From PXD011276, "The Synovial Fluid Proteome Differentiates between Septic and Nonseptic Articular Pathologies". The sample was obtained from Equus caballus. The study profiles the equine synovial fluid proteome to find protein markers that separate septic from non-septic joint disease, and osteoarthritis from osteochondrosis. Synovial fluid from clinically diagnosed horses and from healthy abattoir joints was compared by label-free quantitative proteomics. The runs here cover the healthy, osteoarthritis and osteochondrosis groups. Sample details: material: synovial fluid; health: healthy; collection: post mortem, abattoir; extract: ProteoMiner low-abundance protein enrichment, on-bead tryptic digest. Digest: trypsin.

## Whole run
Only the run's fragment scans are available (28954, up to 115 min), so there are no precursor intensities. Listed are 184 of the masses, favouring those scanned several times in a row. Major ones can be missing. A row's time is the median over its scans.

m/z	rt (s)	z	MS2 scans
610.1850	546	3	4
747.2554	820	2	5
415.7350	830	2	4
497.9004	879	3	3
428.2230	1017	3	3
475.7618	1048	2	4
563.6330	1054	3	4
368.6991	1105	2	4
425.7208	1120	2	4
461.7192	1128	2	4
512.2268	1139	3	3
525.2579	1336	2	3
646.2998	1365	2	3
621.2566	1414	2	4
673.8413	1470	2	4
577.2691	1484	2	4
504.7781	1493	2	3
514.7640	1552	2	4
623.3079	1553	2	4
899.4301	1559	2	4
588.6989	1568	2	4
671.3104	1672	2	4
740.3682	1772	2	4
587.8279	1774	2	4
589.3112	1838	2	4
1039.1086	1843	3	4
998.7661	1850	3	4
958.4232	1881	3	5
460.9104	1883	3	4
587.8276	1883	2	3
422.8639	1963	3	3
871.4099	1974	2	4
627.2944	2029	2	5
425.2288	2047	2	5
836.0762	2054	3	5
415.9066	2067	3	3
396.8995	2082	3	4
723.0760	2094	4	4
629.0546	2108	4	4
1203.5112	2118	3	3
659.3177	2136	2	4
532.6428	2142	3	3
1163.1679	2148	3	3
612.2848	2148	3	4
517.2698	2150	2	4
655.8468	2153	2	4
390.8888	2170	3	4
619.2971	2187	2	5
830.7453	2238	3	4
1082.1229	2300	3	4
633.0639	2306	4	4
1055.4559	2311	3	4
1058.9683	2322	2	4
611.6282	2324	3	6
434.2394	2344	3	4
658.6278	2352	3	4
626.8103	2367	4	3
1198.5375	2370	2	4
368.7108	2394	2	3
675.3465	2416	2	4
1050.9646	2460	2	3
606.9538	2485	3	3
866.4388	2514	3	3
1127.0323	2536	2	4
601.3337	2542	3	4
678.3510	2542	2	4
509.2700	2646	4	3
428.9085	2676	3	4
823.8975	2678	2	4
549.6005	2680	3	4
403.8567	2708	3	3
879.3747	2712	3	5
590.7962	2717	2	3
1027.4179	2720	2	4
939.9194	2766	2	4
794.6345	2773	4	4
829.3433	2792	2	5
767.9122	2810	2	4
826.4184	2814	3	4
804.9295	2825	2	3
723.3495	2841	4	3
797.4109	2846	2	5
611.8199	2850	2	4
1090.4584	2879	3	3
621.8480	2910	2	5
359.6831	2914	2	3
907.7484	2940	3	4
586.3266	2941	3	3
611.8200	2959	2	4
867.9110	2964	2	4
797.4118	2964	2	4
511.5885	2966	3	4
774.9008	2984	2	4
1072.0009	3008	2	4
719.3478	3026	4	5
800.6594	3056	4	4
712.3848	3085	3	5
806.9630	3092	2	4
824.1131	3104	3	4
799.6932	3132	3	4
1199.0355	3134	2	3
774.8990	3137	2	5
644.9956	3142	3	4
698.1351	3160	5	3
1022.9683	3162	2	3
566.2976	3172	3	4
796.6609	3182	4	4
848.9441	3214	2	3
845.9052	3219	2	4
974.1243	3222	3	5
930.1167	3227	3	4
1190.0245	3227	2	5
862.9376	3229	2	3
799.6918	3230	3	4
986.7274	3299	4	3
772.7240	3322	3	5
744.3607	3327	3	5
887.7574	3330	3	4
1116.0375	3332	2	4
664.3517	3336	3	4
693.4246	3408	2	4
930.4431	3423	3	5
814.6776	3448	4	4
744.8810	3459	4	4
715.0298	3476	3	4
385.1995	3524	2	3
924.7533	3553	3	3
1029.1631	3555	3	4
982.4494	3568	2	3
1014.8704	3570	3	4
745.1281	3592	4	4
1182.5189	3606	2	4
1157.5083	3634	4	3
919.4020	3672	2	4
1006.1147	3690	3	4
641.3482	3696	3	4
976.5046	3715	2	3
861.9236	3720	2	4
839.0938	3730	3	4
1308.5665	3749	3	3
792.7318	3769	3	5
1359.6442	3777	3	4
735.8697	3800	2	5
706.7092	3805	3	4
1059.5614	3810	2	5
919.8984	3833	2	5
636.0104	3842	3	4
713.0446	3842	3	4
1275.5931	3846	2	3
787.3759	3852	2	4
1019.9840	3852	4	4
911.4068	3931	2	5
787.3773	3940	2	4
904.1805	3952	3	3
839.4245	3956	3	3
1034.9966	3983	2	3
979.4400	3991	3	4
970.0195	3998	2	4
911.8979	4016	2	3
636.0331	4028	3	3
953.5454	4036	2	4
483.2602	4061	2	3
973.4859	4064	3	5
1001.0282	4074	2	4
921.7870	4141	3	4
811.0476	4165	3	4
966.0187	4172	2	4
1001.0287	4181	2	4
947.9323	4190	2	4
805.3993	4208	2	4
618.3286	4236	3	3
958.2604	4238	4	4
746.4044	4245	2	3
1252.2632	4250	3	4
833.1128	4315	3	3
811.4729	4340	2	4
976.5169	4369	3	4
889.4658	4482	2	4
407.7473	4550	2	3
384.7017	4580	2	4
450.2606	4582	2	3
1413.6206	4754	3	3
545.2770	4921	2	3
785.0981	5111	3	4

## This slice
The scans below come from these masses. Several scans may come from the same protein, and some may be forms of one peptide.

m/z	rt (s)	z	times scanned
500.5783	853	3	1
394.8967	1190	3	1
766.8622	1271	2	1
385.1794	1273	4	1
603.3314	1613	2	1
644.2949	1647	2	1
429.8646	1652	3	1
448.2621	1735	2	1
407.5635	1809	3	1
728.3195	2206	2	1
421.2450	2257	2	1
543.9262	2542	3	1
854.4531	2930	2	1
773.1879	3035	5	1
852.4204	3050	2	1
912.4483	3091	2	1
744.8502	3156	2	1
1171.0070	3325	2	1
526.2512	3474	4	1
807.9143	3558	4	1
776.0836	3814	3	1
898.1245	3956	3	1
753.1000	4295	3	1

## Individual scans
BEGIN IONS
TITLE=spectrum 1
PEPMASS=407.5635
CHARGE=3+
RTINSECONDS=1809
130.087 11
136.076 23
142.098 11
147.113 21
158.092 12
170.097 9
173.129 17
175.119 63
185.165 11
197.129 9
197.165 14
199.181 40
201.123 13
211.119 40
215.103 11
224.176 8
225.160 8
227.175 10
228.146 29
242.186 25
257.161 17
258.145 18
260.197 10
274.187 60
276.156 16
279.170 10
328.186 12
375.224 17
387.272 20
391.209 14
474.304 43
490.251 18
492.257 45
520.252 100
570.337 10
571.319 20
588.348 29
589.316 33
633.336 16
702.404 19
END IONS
Fragment assignments: {"520.25": "b4", "175.12": "y1", "274.19": "y2", "492.26": "a4", "474.30": "y4", "211.12": "b2-NH3", "228.15": "b2", "588.35": "y5", "136.08": "immonium Y", "571.32": "y5-NH3", "387.27": "y3", "257.16": "y2-NH3", "173.13": "internal SL-CO", "633.34": "b5", "391.21": "b3", "201.12": "internal SL", "158.09": "y1-NH3", "570.34": "y5-H2O"}
Leading candidate: ARYEINSLVR (prob. 0.99)
Protein: Aggrecan core protein (ACAN, F7C3C6)

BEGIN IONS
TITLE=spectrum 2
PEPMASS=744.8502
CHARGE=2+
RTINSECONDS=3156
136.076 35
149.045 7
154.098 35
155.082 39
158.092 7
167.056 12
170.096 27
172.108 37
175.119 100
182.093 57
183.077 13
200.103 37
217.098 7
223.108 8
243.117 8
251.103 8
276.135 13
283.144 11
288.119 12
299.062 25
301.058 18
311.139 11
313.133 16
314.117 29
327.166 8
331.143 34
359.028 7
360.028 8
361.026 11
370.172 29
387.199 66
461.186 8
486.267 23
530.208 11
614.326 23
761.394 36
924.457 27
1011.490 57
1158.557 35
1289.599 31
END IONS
Fragment assignments: {"175.12": "y1", "387.20": "y3", "1011.49": "y8", "182.09": "b2-H2O", "200.10": "b2", "172.11": "a2", "761.39": "y6", "136.08": "immonium Y", "1158.56": "y9", "331.14": "b3", "1289.60": "y10", "370.17": "y3-NH3", "314.12": "b3-NH3", "924.46": "y7", "614.33": "y5", "486.27": "y4", "313.13": "b3-H2O", "276.14": "internal FQ", "183.08": "b2-NH3", "283.14": "internal YF-CO", "311.14": "internal YF", "251.10": "internal SY", "461.19": "b4-NH3", "223.11": "internal SY-CO", "158.09": "y1-NH3"}
Leading candidate: QAMFSYFQVPDR (prob. 0.99)
Protein: N-acetyl-D-glucosamine kinase (NAGK, A0A9L0R9Y8)

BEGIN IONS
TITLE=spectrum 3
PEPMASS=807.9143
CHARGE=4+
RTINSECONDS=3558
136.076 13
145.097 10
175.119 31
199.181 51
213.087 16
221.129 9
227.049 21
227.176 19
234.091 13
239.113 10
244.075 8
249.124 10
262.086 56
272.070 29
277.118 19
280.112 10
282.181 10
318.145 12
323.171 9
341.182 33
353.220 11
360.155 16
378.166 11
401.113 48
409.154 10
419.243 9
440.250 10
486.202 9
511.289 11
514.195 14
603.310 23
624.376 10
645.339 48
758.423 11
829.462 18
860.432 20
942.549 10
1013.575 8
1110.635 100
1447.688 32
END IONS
Fragment assignments: {"1110.64": "y10", "262.09": "b2", "645.34": "y5", "341.18": "internal PDK", "175.12": "y1", "277.12": "internal FE", "829.46": "y7", "360.16": "internal FPD", "213.09": "internal PD", "234.09": "a2", "758.42": "y6", "511.29": "internal PDKVA", "378.17": "internal FET", "353.22": "internal PALA", "239.11": "internal TH", "409.15": "b3", "440.25": "internal PDKV", "624.38": "internal PDKVAI", "249.12": "internal TF", "942.55": "y8", "282.18": "internal PAL", "221.13": "internal TF-CO", "323.17": "y5++", "419.24": "y3", "1013.58": "y9", "244.08": "b2-H2O"}
Leading candidate: TC[Carbamidomethyl]FETFPDKVAIQLNDTHPALAIPELMR as its M+1 isotope (prob. 0.90)
Protein: Alpha-1,4 glucan phosphorylase (PYGB, F6ZD04)

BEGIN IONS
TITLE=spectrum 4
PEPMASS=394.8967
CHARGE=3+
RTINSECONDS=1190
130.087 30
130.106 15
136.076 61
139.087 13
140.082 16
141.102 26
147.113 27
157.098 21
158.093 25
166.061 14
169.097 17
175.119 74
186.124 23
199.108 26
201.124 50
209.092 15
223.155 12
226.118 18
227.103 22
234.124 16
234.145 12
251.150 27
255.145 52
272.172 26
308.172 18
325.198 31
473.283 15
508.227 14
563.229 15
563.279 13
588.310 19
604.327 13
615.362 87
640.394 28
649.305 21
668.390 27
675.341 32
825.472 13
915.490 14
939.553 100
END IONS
Fragment assignments: {"939.55": "y8", "615.36": "y5", "175.12": "y1", "255.15": "y2-NH3", "325.20": "internal PAR", "668.39": "internal PARPFV", "272.17": "y2", "158.09": "y1-NH3", "186.12": "y3++", "227.10": "b2-NH3", "226.12": "b2-H2O", "825.47": "y7-NH3"}
Leading candidate: KDPARPFVPR (prob. 0.99)
Protein: Alpha-1,4 glucan phosphorylase (PYGB, F6ZD04)

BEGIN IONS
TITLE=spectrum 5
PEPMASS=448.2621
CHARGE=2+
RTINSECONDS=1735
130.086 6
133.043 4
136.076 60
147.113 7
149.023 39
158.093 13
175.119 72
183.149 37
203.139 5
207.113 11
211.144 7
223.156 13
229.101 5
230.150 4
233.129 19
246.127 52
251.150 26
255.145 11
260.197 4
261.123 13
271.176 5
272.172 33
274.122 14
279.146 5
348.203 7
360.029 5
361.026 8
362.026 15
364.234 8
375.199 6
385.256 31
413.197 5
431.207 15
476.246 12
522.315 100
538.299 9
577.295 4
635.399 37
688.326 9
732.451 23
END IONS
Fragment assignments: {"522.32": "y4", "175.12": "y1", "136.08": "immonium Y", "635.40": "y5", "183.15": "internal PI-CO", "272.17": "y2", "385.26": "y3", "251.15": "internal IH", "732.45": "y6", "233.13": "a2", "223.16": "internal IH-CO", "158.09": "y1-NH3", "261.12": "b2", "255.15": "y2-NH3", "364.23": "internal IHL", "211.14": "internal PI", "348.20": "internal PIH"}
Leading candidate: YPIHLPR (prob. 0.99)
Protein: Aggrecan core protein (ACAN, F7C3C6)

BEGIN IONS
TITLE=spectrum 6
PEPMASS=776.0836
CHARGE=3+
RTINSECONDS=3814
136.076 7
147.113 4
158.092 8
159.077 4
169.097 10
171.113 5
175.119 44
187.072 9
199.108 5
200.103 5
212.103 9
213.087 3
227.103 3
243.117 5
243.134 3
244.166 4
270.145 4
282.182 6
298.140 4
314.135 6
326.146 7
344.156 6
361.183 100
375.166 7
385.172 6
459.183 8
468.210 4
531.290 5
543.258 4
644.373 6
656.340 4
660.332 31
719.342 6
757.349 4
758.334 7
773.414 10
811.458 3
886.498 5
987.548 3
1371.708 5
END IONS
Fragment assignments: {"175.12": "y1", "169.10": "b2-H2O", "773.41": "y6", "158.09": "y1-NH3", "375.17": "internal PNY", "136.08": "immonium Y", "644.37": "y5", "314.14": "internal PTD", "385.17": "internal PTDA", "282.18": "b3-H2O", "531.29": "y4", "1371.71": "y12", "886.50": "y7", "656.34": "b6-H2O", "543.26": "internal PNYPA", "987.55": "y8"}
Leading candidate: VSLPNYPAIPTDATLELQN[Deamidated]LR (prob. 0.45); VSLPNYPAIPTDATLELQ[Deamidated]NLR (prob. 0.40)
These differ only in where the modification sits.
Protein: Aggrecan core protein (ACAN, F7C3C6)

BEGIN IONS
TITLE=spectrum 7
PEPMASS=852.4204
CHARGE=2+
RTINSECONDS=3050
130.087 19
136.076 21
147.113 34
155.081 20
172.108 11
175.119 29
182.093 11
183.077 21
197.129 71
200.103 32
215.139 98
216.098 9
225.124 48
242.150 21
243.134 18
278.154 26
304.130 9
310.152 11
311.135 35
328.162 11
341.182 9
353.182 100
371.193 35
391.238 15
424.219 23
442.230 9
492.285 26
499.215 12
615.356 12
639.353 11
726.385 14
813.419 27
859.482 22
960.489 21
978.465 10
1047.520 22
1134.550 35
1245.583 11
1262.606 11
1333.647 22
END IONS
Fragment assignments: {"353.18": "b3-H2O", "215.14": "a2", "225.12": "b2-H2O", "371.19": "b3", "1134.55": "y10", "147.11": "y1", "200.10": "internal QA", "813.42": "y7", "278.15": "y2", "492.29": "y4", "424.22": "b4-H2O", "1333.65": "y12", "1047.52": "y9", "960.49": "y8", "242.15": "internal IQ", "130.09": "y1-NH3", "243.13": "b2", "391.24": "y3", "726.39": "y6", "1245.58": "y11-NH3", "639.35": "y5", "328.16": "internal QAQ", "172.11": "internal QA-CO", "1262.61": "y11", "442.23": "b4", "216.10": "internal QS"}
Leading candidate: EIQAQSSFSSFTLMK (prob. 0.99)
Protein: N-acetyl-D-glucosamine kinase (NAGK, A0A9L0R9Y8)

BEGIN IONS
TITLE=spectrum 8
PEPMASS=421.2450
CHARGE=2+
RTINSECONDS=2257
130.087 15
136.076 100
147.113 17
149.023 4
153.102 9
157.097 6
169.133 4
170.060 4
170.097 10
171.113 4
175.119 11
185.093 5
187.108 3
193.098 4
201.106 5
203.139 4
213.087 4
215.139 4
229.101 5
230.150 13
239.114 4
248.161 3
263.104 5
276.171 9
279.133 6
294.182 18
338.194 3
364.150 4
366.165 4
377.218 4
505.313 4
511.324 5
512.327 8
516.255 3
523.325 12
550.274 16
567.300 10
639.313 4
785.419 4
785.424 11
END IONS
Fragment assignments: none
Leading candidate: no peptide assigned

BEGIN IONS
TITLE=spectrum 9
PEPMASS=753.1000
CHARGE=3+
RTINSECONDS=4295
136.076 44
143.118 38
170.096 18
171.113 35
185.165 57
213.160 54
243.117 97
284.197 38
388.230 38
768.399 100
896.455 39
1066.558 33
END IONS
Fragment assignments: {"768.40": "y8", "185.17": "a2", "213.16": "b2", "896.46": "y10", "388.23": "y4", "143.12": "internal VA-CO", "284.20": "b3", "171.11": "internal VA", "1066.56": "y12"}
Leading candidate: LVALSEPALALLGLGAPPADAAAR (prob. 0.90)
Protein: Selenoprotein O (SELENOO, F6PQA1)

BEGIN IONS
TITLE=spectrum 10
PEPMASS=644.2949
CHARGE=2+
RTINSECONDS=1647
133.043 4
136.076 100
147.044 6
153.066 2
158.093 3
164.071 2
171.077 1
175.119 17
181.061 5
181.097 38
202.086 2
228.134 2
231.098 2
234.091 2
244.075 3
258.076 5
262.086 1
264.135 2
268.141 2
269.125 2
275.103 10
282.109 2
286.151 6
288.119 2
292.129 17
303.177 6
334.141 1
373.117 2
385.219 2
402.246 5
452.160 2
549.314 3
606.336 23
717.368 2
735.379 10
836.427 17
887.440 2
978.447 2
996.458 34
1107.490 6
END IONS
Fragment assignments: {"136.08": "immonium Y", "996.46": "y8", "606.34": "y5", "836.43": "y7", "292.13": "b2", "175.12": "y1", "735.38": "y6", "275.10": "b2-NH3", "1107.49": "y9-NH3", "303.18": "y2", "286.15": "y2-NH3", "402.25": "y3", "133.04": "immonium C(cam)", "549.31": "y4", "244.08": "internal C[Carbamidomethyl]T-H2O", "158.09": "y1-NH3", "228.13": "internal VQ", "385.22": "y3-NH3", "978.45": "y8-H2O", "231.10": "internal TE", "452.16": "b3", "264.14": "a2", "717.37": "y6-H2O", "234.09": "internal C[Carbamidomethyl]T-CO", "288.12": "internal TEG", "334.14": "internal EGF", "262.09": "internal C[Carbamidomethyl]T"}
Leading candidate: YQC[Carbamidomethyl]TEGFVQR (prob. 0.99)
Protein: Aggrecan core protein (ACAN, F7C3C6)

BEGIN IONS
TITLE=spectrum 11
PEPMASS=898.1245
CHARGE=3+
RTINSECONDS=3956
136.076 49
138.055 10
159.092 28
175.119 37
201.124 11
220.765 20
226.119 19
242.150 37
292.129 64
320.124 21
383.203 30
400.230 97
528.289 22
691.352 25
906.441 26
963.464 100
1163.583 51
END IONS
Fragment assignments: {"963.46": "y8", "400.23": "y3", "292.13": "internal QY", "1163.58": "y10", "136.08": "immonium Y", "175.12": "y1", "242.15": "b2", "383.20": "y3-NH3", "159.09": "immonium W", "906.44": "y7", "691.35": "y5", "528.29": "y4", "226.12": "internal QP", "201.12": "internal SL"}
Leading candidate: IQWENNGQVFSLLSLGSQYQPQR (prob. 0.90)
Protein: Lysyl oxidase homolog (LOX, A0A3Q2H482)

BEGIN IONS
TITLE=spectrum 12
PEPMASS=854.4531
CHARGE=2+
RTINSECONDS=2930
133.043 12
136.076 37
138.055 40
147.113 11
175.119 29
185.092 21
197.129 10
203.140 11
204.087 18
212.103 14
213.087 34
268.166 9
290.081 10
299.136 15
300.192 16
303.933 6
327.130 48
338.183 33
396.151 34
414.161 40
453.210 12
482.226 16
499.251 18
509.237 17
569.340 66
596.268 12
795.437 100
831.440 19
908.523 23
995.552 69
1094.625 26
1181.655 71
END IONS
Fragment assignments: {"795.44": "y7", "1181.66": "y11", "995.55": "y9", "569.34": "y5", "327.13": "b3", "414.16": "b4", "396.15": "b4-H2O", "213.09": "b2", "175.12": "y1", "1094.63": "y10", "908.52": "y8", "185.09": "a2", "509.24": "b5-H2O", "300.19": "internal LSV", "299.14": "a3", "596.27": "b6-H2O"}
Leading candidate: PDNSLSVSIPEPSPLR (prob. 0.99)
Protein: Aggrecan core protein (ACAN, F7C3C6)

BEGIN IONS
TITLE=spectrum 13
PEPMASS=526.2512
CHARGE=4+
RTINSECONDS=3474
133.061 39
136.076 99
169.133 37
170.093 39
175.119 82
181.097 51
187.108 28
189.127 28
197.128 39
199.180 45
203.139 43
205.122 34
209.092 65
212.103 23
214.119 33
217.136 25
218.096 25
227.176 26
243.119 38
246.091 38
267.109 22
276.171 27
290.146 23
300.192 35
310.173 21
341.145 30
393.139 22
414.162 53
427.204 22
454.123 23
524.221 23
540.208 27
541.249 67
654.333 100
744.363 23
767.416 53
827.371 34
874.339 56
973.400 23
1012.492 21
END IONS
Fragment assignments: {"654.33": "y5", "175.12": "y1", "541.25": "y4", "209.09": "b2-H2O", "874.34": "b7-H2O", "767.42": "y6", "524.22": "y4-NH3", "290.15": "y2", "973.40": "b8-H2O", "427.20": "y3", "1012.49": "y8"}
Leading candidate: EPDC[Carbamidomethyl]FKDVVNMLLNHDR (prob. 0.90)
Protein: Alpha-1,4 glucan phosphorylase (PYGB, F6ZD04)

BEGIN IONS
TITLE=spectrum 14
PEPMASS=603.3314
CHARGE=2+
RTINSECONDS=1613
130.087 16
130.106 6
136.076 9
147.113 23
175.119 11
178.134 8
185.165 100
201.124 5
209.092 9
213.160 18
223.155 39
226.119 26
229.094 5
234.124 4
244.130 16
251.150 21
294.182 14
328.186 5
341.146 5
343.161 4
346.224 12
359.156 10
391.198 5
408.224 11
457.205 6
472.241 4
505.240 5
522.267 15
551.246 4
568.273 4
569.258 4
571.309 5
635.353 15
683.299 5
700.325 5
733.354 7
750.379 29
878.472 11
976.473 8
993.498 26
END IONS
Fragment assignments: {"185.17": "a2", "750.38": "y6", "993.50": "y8", "147.11": "y1", "213.16": "b2", "130.09": "y1-NH3", "244.13": "internal DK", "635.35": "y5", "522.27": "y4", "294.18": "y2", "408.22": "y3", "878.47": "y7", "359.16": "internal DKD", "976.47": "y8-NH3", "733.35": "y6-NH3", "457.21": "internal DLNN", "505.24": "y4-NH3", "391.20": "y3-NH3", "328.19": "b3", "229.09": "internal NN", "571.31": "b5", "343.16": "internal DLN", "472.24": "internal DKDL"}
Leading candidate: LVDKDLNNFK (prob. 0.99)
Protein: Inter-alpha-trypsin inhibitor heavy chain H3 (ITIH3, F7AE68)

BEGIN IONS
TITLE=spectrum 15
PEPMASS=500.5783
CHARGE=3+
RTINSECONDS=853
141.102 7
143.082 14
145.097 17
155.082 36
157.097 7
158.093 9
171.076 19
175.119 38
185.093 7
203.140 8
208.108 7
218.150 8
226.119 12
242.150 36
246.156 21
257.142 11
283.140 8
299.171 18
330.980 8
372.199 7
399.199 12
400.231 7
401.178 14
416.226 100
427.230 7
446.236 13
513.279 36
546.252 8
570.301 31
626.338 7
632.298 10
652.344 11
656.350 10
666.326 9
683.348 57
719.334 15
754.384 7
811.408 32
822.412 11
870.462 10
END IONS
Fragment assignments: {"175.12": "y1", "246.16": "y2", "719.33": "y7", "446.24": "y4", "632.30": "y6", "158.09": "y1-NH3", "666.33": "b7-H2O", "372.20": "b4"}
Leading candidate: AGSRPQSPSGEAEAR (prob. 0.90)
Protein: BTB domain-containing protein (LOC111771768, A0A3Q2KYR8)

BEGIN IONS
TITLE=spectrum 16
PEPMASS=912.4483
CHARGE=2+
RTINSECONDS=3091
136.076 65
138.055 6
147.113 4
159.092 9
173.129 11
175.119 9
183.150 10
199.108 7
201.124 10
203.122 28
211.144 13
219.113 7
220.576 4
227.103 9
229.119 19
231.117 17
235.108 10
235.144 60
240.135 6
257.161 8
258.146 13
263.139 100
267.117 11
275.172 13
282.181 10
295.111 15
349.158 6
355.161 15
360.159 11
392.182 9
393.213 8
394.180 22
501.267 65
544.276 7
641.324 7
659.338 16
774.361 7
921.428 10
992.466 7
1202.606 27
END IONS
Fragment assignments: {"263.14": "b2", "136.08": "immonium Y", "501.27": "y4", "235.14": "a2", "203.12": "internal MV-CO", "1202.61": "y11", "394.18": "b3", "229.12": "internal VE", "231.12": "internal MV", "659.34": "y6", "355.16": "internal PEQ", "295.11": "internal YM", "211.14": "internal PL", "275.17": "y2", "258.15": "y2-NH3", "360.16": "internal MVE", "267.12": "internal YM-CO", "201.12": "internal VE-CO", "183.15": "internal PL-CO", "921.43": "y8", "282.18": "internal PLA", "227.10": "internal EP", "257.16": "y2-H2O", "774.36": "y7", "992.47": "y9", "544.28": "y10-H2O++", "219.11": "internal AF", "199.11": "internal TP", "641.32": "y6-H2O", "147.11": "y1"}
Leading candidate: VYMVEPLAFDGTPEQK (prob. 0.99)
Protein: Beta-hexosaminidase (HEXA, A0A5F5PPC4)

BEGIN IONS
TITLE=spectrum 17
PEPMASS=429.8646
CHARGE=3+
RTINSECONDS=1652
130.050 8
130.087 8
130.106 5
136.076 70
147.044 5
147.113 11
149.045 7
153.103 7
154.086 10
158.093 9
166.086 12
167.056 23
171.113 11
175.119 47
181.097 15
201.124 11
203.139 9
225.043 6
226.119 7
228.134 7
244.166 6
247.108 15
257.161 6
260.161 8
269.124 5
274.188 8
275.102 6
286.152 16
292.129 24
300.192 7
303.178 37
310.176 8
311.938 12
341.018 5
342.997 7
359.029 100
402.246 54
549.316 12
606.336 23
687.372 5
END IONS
The same neutral mass as scan 10, at another charge and at about the same time. Shared peaks include that scan's b2, y1, y2, y3, y4 and y5.
Fragment assignments: {"136.08": "immonium Y", "402.25": "y3", "175.12": "y1", "303.18": "y2", "292.13": "b2", "606.34": "y5", "286.15": "y2-NH3", "549.32": "y4", "158.09": "y1-NH3", "228.13": "internal VQ", "275.10": "b2-NH3"}
Leading candidate: YQC[Carbamidomethyl]TEGFVQR (prob. 0.99)
Protein: Aggrecan core protein (ACAN, F7C3C6)

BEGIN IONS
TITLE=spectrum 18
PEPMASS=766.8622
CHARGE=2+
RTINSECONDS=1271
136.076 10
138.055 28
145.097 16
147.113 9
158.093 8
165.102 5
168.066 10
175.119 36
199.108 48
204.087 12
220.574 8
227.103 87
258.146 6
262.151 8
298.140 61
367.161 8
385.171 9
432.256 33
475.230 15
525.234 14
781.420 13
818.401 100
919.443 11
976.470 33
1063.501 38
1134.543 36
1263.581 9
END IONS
Fragment assignments: {"818.40": "y8", "227.10": "internal PE", "298.14": "internal APE", "199.11": "internal TP", "1063.50": "y11", "1134.54": "y12", "175.12": "y1", "432.26": "y4", "976.47": "y10", "145.10": "a2", "919.44": "y9", "1263.58": "y13", "385.17": "internal PEAS", "158.09": "y1-NH3", "262.15": "y2", "258.15": "internal AVS"}
Leading candidate: TAPEASGTPSSDAVSR (prob. 0.99)
Protein: Coronin (CORO1A, F6Q6X3)

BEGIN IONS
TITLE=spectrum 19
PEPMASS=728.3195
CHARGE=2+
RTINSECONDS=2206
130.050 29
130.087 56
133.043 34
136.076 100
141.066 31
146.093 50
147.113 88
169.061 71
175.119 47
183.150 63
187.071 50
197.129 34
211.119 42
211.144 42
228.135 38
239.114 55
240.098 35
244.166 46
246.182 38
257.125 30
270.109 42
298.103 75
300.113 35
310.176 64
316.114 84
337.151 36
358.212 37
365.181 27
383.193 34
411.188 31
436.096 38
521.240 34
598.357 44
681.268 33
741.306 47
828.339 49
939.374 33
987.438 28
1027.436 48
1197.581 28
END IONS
Fragment assignments: {"147.11": "y1", "316.11": "b3", "298.10": "b3-H2O", "169.06": "b2-H2O", "130.09": "y1-NH3", "187.07": "b2", "828.34": "y6", "1027.44": "y8", "246.18": "y2", "436.10": "internal C[Carbamidomethyl]C[Carbamidomethyl]D", "521.24": "y4", "133.04": "immonium C(cam)", "939.37": "y7-NH3", "681.27": "y5", "411.19": "b4-H2O"}
Leading candidate: EGEIAQFC[Carbamidomethyl]C[Carbamidomethyl]DVK (prob. 0.99)
Protein: peptidylprolyl isomerase (AIP, A0A9L0T8I2)

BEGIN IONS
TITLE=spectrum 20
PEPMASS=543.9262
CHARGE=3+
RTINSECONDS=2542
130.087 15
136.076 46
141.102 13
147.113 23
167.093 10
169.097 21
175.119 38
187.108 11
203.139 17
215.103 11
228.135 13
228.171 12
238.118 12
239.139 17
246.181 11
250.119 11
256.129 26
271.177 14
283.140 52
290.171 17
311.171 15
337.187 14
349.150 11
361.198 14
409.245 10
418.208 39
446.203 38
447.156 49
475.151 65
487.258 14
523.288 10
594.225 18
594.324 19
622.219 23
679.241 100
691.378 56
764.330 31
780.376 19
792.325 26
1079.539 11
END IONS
Fragment assignments: {"679.24": "b6", "475.15": "b4", "691.38": "y6", "283.14": "internal PAN", "447.16": "a4", "136.08": "immonium Y", "446.20": "internal PANY", "764.33": "a7", "792.33": "b7", "147.11": "y1", "622.22": "b5", "169.10": "internal PA", "594.32": "y5", "594.23": "a5", "130.09": "y1-NH3", "141.10": "internal PA-CO", "228.17": "y2-H2O", "349.15": "internal ANY", "246.18": "y2", "523.29": "y4", "409.25": "y3"}
Leading candidate: C[Pyro-carbamidomethyl]HGHFGLFPANYVK (prob. 0.70)
Protein: Hematopoietic cell-specific Lyn substrate 1 (HCLS1, A0A9L0TC63), if the peptide is right

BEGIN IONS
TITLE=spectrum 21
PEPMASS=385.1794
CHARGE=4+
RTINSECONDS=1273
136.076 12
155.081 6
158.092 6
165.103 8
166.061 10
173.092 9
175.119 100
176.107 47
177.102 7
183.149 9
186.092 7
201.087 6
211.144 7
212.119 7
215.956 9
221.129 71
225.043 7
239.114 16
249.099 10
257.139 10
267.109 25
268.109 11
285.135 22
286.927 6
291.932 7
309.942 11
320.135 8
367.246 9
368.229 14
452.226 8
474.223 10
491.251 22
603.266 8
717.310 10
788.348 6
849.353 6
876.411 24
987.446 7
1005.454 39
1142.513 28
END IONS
Fragment assignments: {"175.12": "y1", "221.13": "a2", "1005.45": "y8", "1142.51": "y9", "267.11": "internal HE", "876.41": "y7", "491.25": "y3", "285.14": "internal FH", "239.11": "internal HE-CO", "717.31": "y5-NH3", "249.10": "internal HE-H2O", "474.22": "y3-NH3", "257.14": "internal FH-CO", "173.09": "internal EA-CO", "603.27": "y4-NH3", "987.45": "y8-H2O", "788.35": "y6-NH3", "158.09": "y1-NH3", "201.09": "internal EA"}
Leading candidate: FTFHEAANEC[Carbamidomethyl]RR (prob. 0.90)
Protein: Aggrecan core protein (ACAN, F7C3C6)

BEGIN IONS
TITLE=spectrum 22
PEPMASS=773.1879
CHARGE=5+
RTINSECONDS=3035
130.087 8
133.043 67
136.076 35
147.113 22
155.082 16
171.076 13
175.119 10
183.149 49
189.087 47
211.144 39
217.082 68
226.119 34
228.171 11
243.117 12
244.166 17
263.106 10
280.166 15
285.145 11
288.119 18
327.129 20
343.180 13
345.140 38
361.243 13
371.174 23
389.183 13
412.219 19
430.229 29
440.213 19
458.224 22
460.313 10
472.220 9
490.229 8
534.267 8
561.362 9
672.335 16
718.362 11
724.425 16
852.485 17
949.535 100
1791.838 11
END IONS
Fragment assignments: {"949.54": "y9", "217.08": "b2", "133.04": "immonium C(cam)", "183.15": "internal LP-CO", "189.09": "a2", "211.14": "internal LP", "345.14": "b4", "136.08": "immonium Y", "226.12": "internal PGA", "430.23": "a5", "371.17": "internal PLC[Carbamidomethyl]", "147.11": "y1", "458.22": "b5", "327.13": "b4-H2O", "440.21": "b5-H2O", "288.12": "b3", "852.49": "y8", "155.08": "internal PG", "724.43": "y6", "389.18": "internal PGAY", "361.24": "y3", "460.31": "y4", "561.36": "y5", "130.09": "y1-NH3", "534.27": "internal PAEVH", "490.23": "internal PGAYT"}
Leading candidate: SEAGLPAEVHIQDHGDGTHTITYIPLC[Carbamidomethyl]PGAYTVTIK (prob. 0.90)
Protein: Filamin A (FLNA, F7BH02)

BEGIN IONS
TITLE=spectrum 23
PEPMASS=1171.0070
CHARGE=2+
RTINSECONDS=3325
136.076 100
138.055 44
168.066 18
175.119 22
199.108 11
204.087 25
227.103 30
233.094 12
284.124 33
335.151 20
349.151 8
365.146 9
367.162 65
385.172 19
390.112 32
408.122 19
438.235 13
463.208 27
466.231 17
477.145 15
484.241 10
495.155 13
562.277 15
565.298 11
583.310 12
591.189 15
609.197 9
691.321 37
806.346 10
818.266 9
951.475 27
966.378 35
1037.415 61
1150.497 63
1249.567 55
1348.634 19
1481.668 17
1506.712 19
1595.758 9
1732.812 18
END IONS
Fragment assignments: {"136.08": "immonium Y", "1150.50": "y9", "1037.42": "y8", "1249.57": "y10", "691.32": "y5", "966.38": "y7", "284.12": "internal PEG", "390.11": "b3-H2O", "227.10": "internal PE", "463.21": "y3", "175.12": "y1", "335.15": "y2", "408.12": "b3", "1506.71": "y13", "1348.63": "y11", "385.17": "internal PEGT", "1732.81": "y15", "477.15": "b4-H2O", "591.19": "b5-H2O", "562.28": "y4", "495.16": "b4", "583.31": "internal PEGTVV", "199.11": "internal PE-CO", "806.35": "y6", "484.24": "internal PEGTV", "818.27": "b7-NH3", "609.20": "b5", "365.15": "internal YSN"}
Leading candidate: C[Pyro-carbamidomethyl]TYSNPEGTVVLAC[Carbamidomethyl]DEVQC[Carbamidomethyl]R (prob. 0.40)
Protein: Carboxypeptidase N subunit 2 (CPN2, A0A9L0SFU2), if the peptide is right

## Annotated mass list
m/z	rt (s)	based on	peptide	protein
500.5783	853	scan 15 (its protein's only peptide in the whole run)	AGSRPQSPSGEAEAR	BTB domain-containing protein (A0A3Q2KYR8) (rests on one peptide)
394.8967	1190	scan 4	KDPARPFVPR	PYGB
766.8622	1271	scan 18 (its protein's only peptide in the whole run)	TAPEASGTPSSDAVSR	CORO1A (rests on one peptide)
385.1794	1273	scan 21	FTFHEAANEC[Carbamidomethyl]RR	ACAN
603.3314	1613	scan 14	LVDKDLNNFK	ITIH3
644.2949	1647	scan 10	YQC[Carbamidomethyl]TEGFVQR	ACAN
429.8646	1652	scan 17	YQC[Carbamidomethyl]TEGFVQR	ACAN
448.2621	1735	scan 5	YPIHLPR	ACAN
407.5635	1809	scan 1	ARYEINSLVR	ACAN
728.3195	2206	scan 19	EGEIAQFC[Carbamidomethyl]C[Carbamidomethyl]DVK	AIP
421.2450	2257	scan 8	no label	-
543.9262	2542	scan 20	C[Pyro-carbamidomethyl]HGHFGLFPANYVK (uncertain)	HCLS1, if the peptide is right
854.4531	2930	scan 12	PDNSLSVSIPEPSPLR	ACAN
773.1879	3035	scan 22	SEAGLPAEVHIQDHGDGTHTITYIPLC[Carbamidomethyl]PGAYTVTIK	FLNA
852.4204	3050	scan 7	EIQAQSSFSSFTLMK	NAGK
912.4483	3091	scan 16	VYMVEPLAFDGTPEQK	HEXA
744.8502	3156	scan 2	QAMFSYFQVPDR	NAGK
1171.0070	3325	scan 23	C[Pyro-carbamidomethyl]TYSNPEGTVVLAC[Carbamidomethyl]DEVQC[Carbamidomethyl]R (only a guess)	CPN2, if the peptide is right
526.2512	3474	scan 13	EPDC[Carbamidomethyl]FKDVVNMLLNHDR	PYGB
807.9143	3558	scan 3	TC[Carbamidomethyl]FETFPDKVAIQLNDTHPALAIPELMR as its M+1 isotope	PYGB
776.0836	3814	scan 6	VSLPNYPAIPTDATLELQN[Deamidated]LR (site uncertain)	ACAN
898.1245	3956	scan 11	IQWENNGQVFSLLSLGSQYQPQR	LOX
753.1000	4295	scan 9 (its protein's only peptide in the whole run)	LVALSEPALALLGLGAPPADAAAR	SELENOO (rests on one peptide)

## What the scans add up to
- Scans 1, 5, 6, 10, 12, 17 and 21: 6 peptides of Aggrecan core protein (ACAN, F7C3C6). These scans cover residues 25-40, 104-124, 211-217, 264-275 and 2599-2618 of its 2665 residues.
- Scans 2 and 7: 2 peptides of N-acetyl-D-glucosamine kinase (NAGK, A0A9L0R9Y8). These scans cover residues 232-243 and 338-352 of its 390 residues.
- Scans 3, 4 and 13: 3 peptides of Alpha-1,4 glucan phosphorylase (PYGB, F6ZD04). These scans cover residues 325-352, 593-602 and 755-771 of its 843 residues.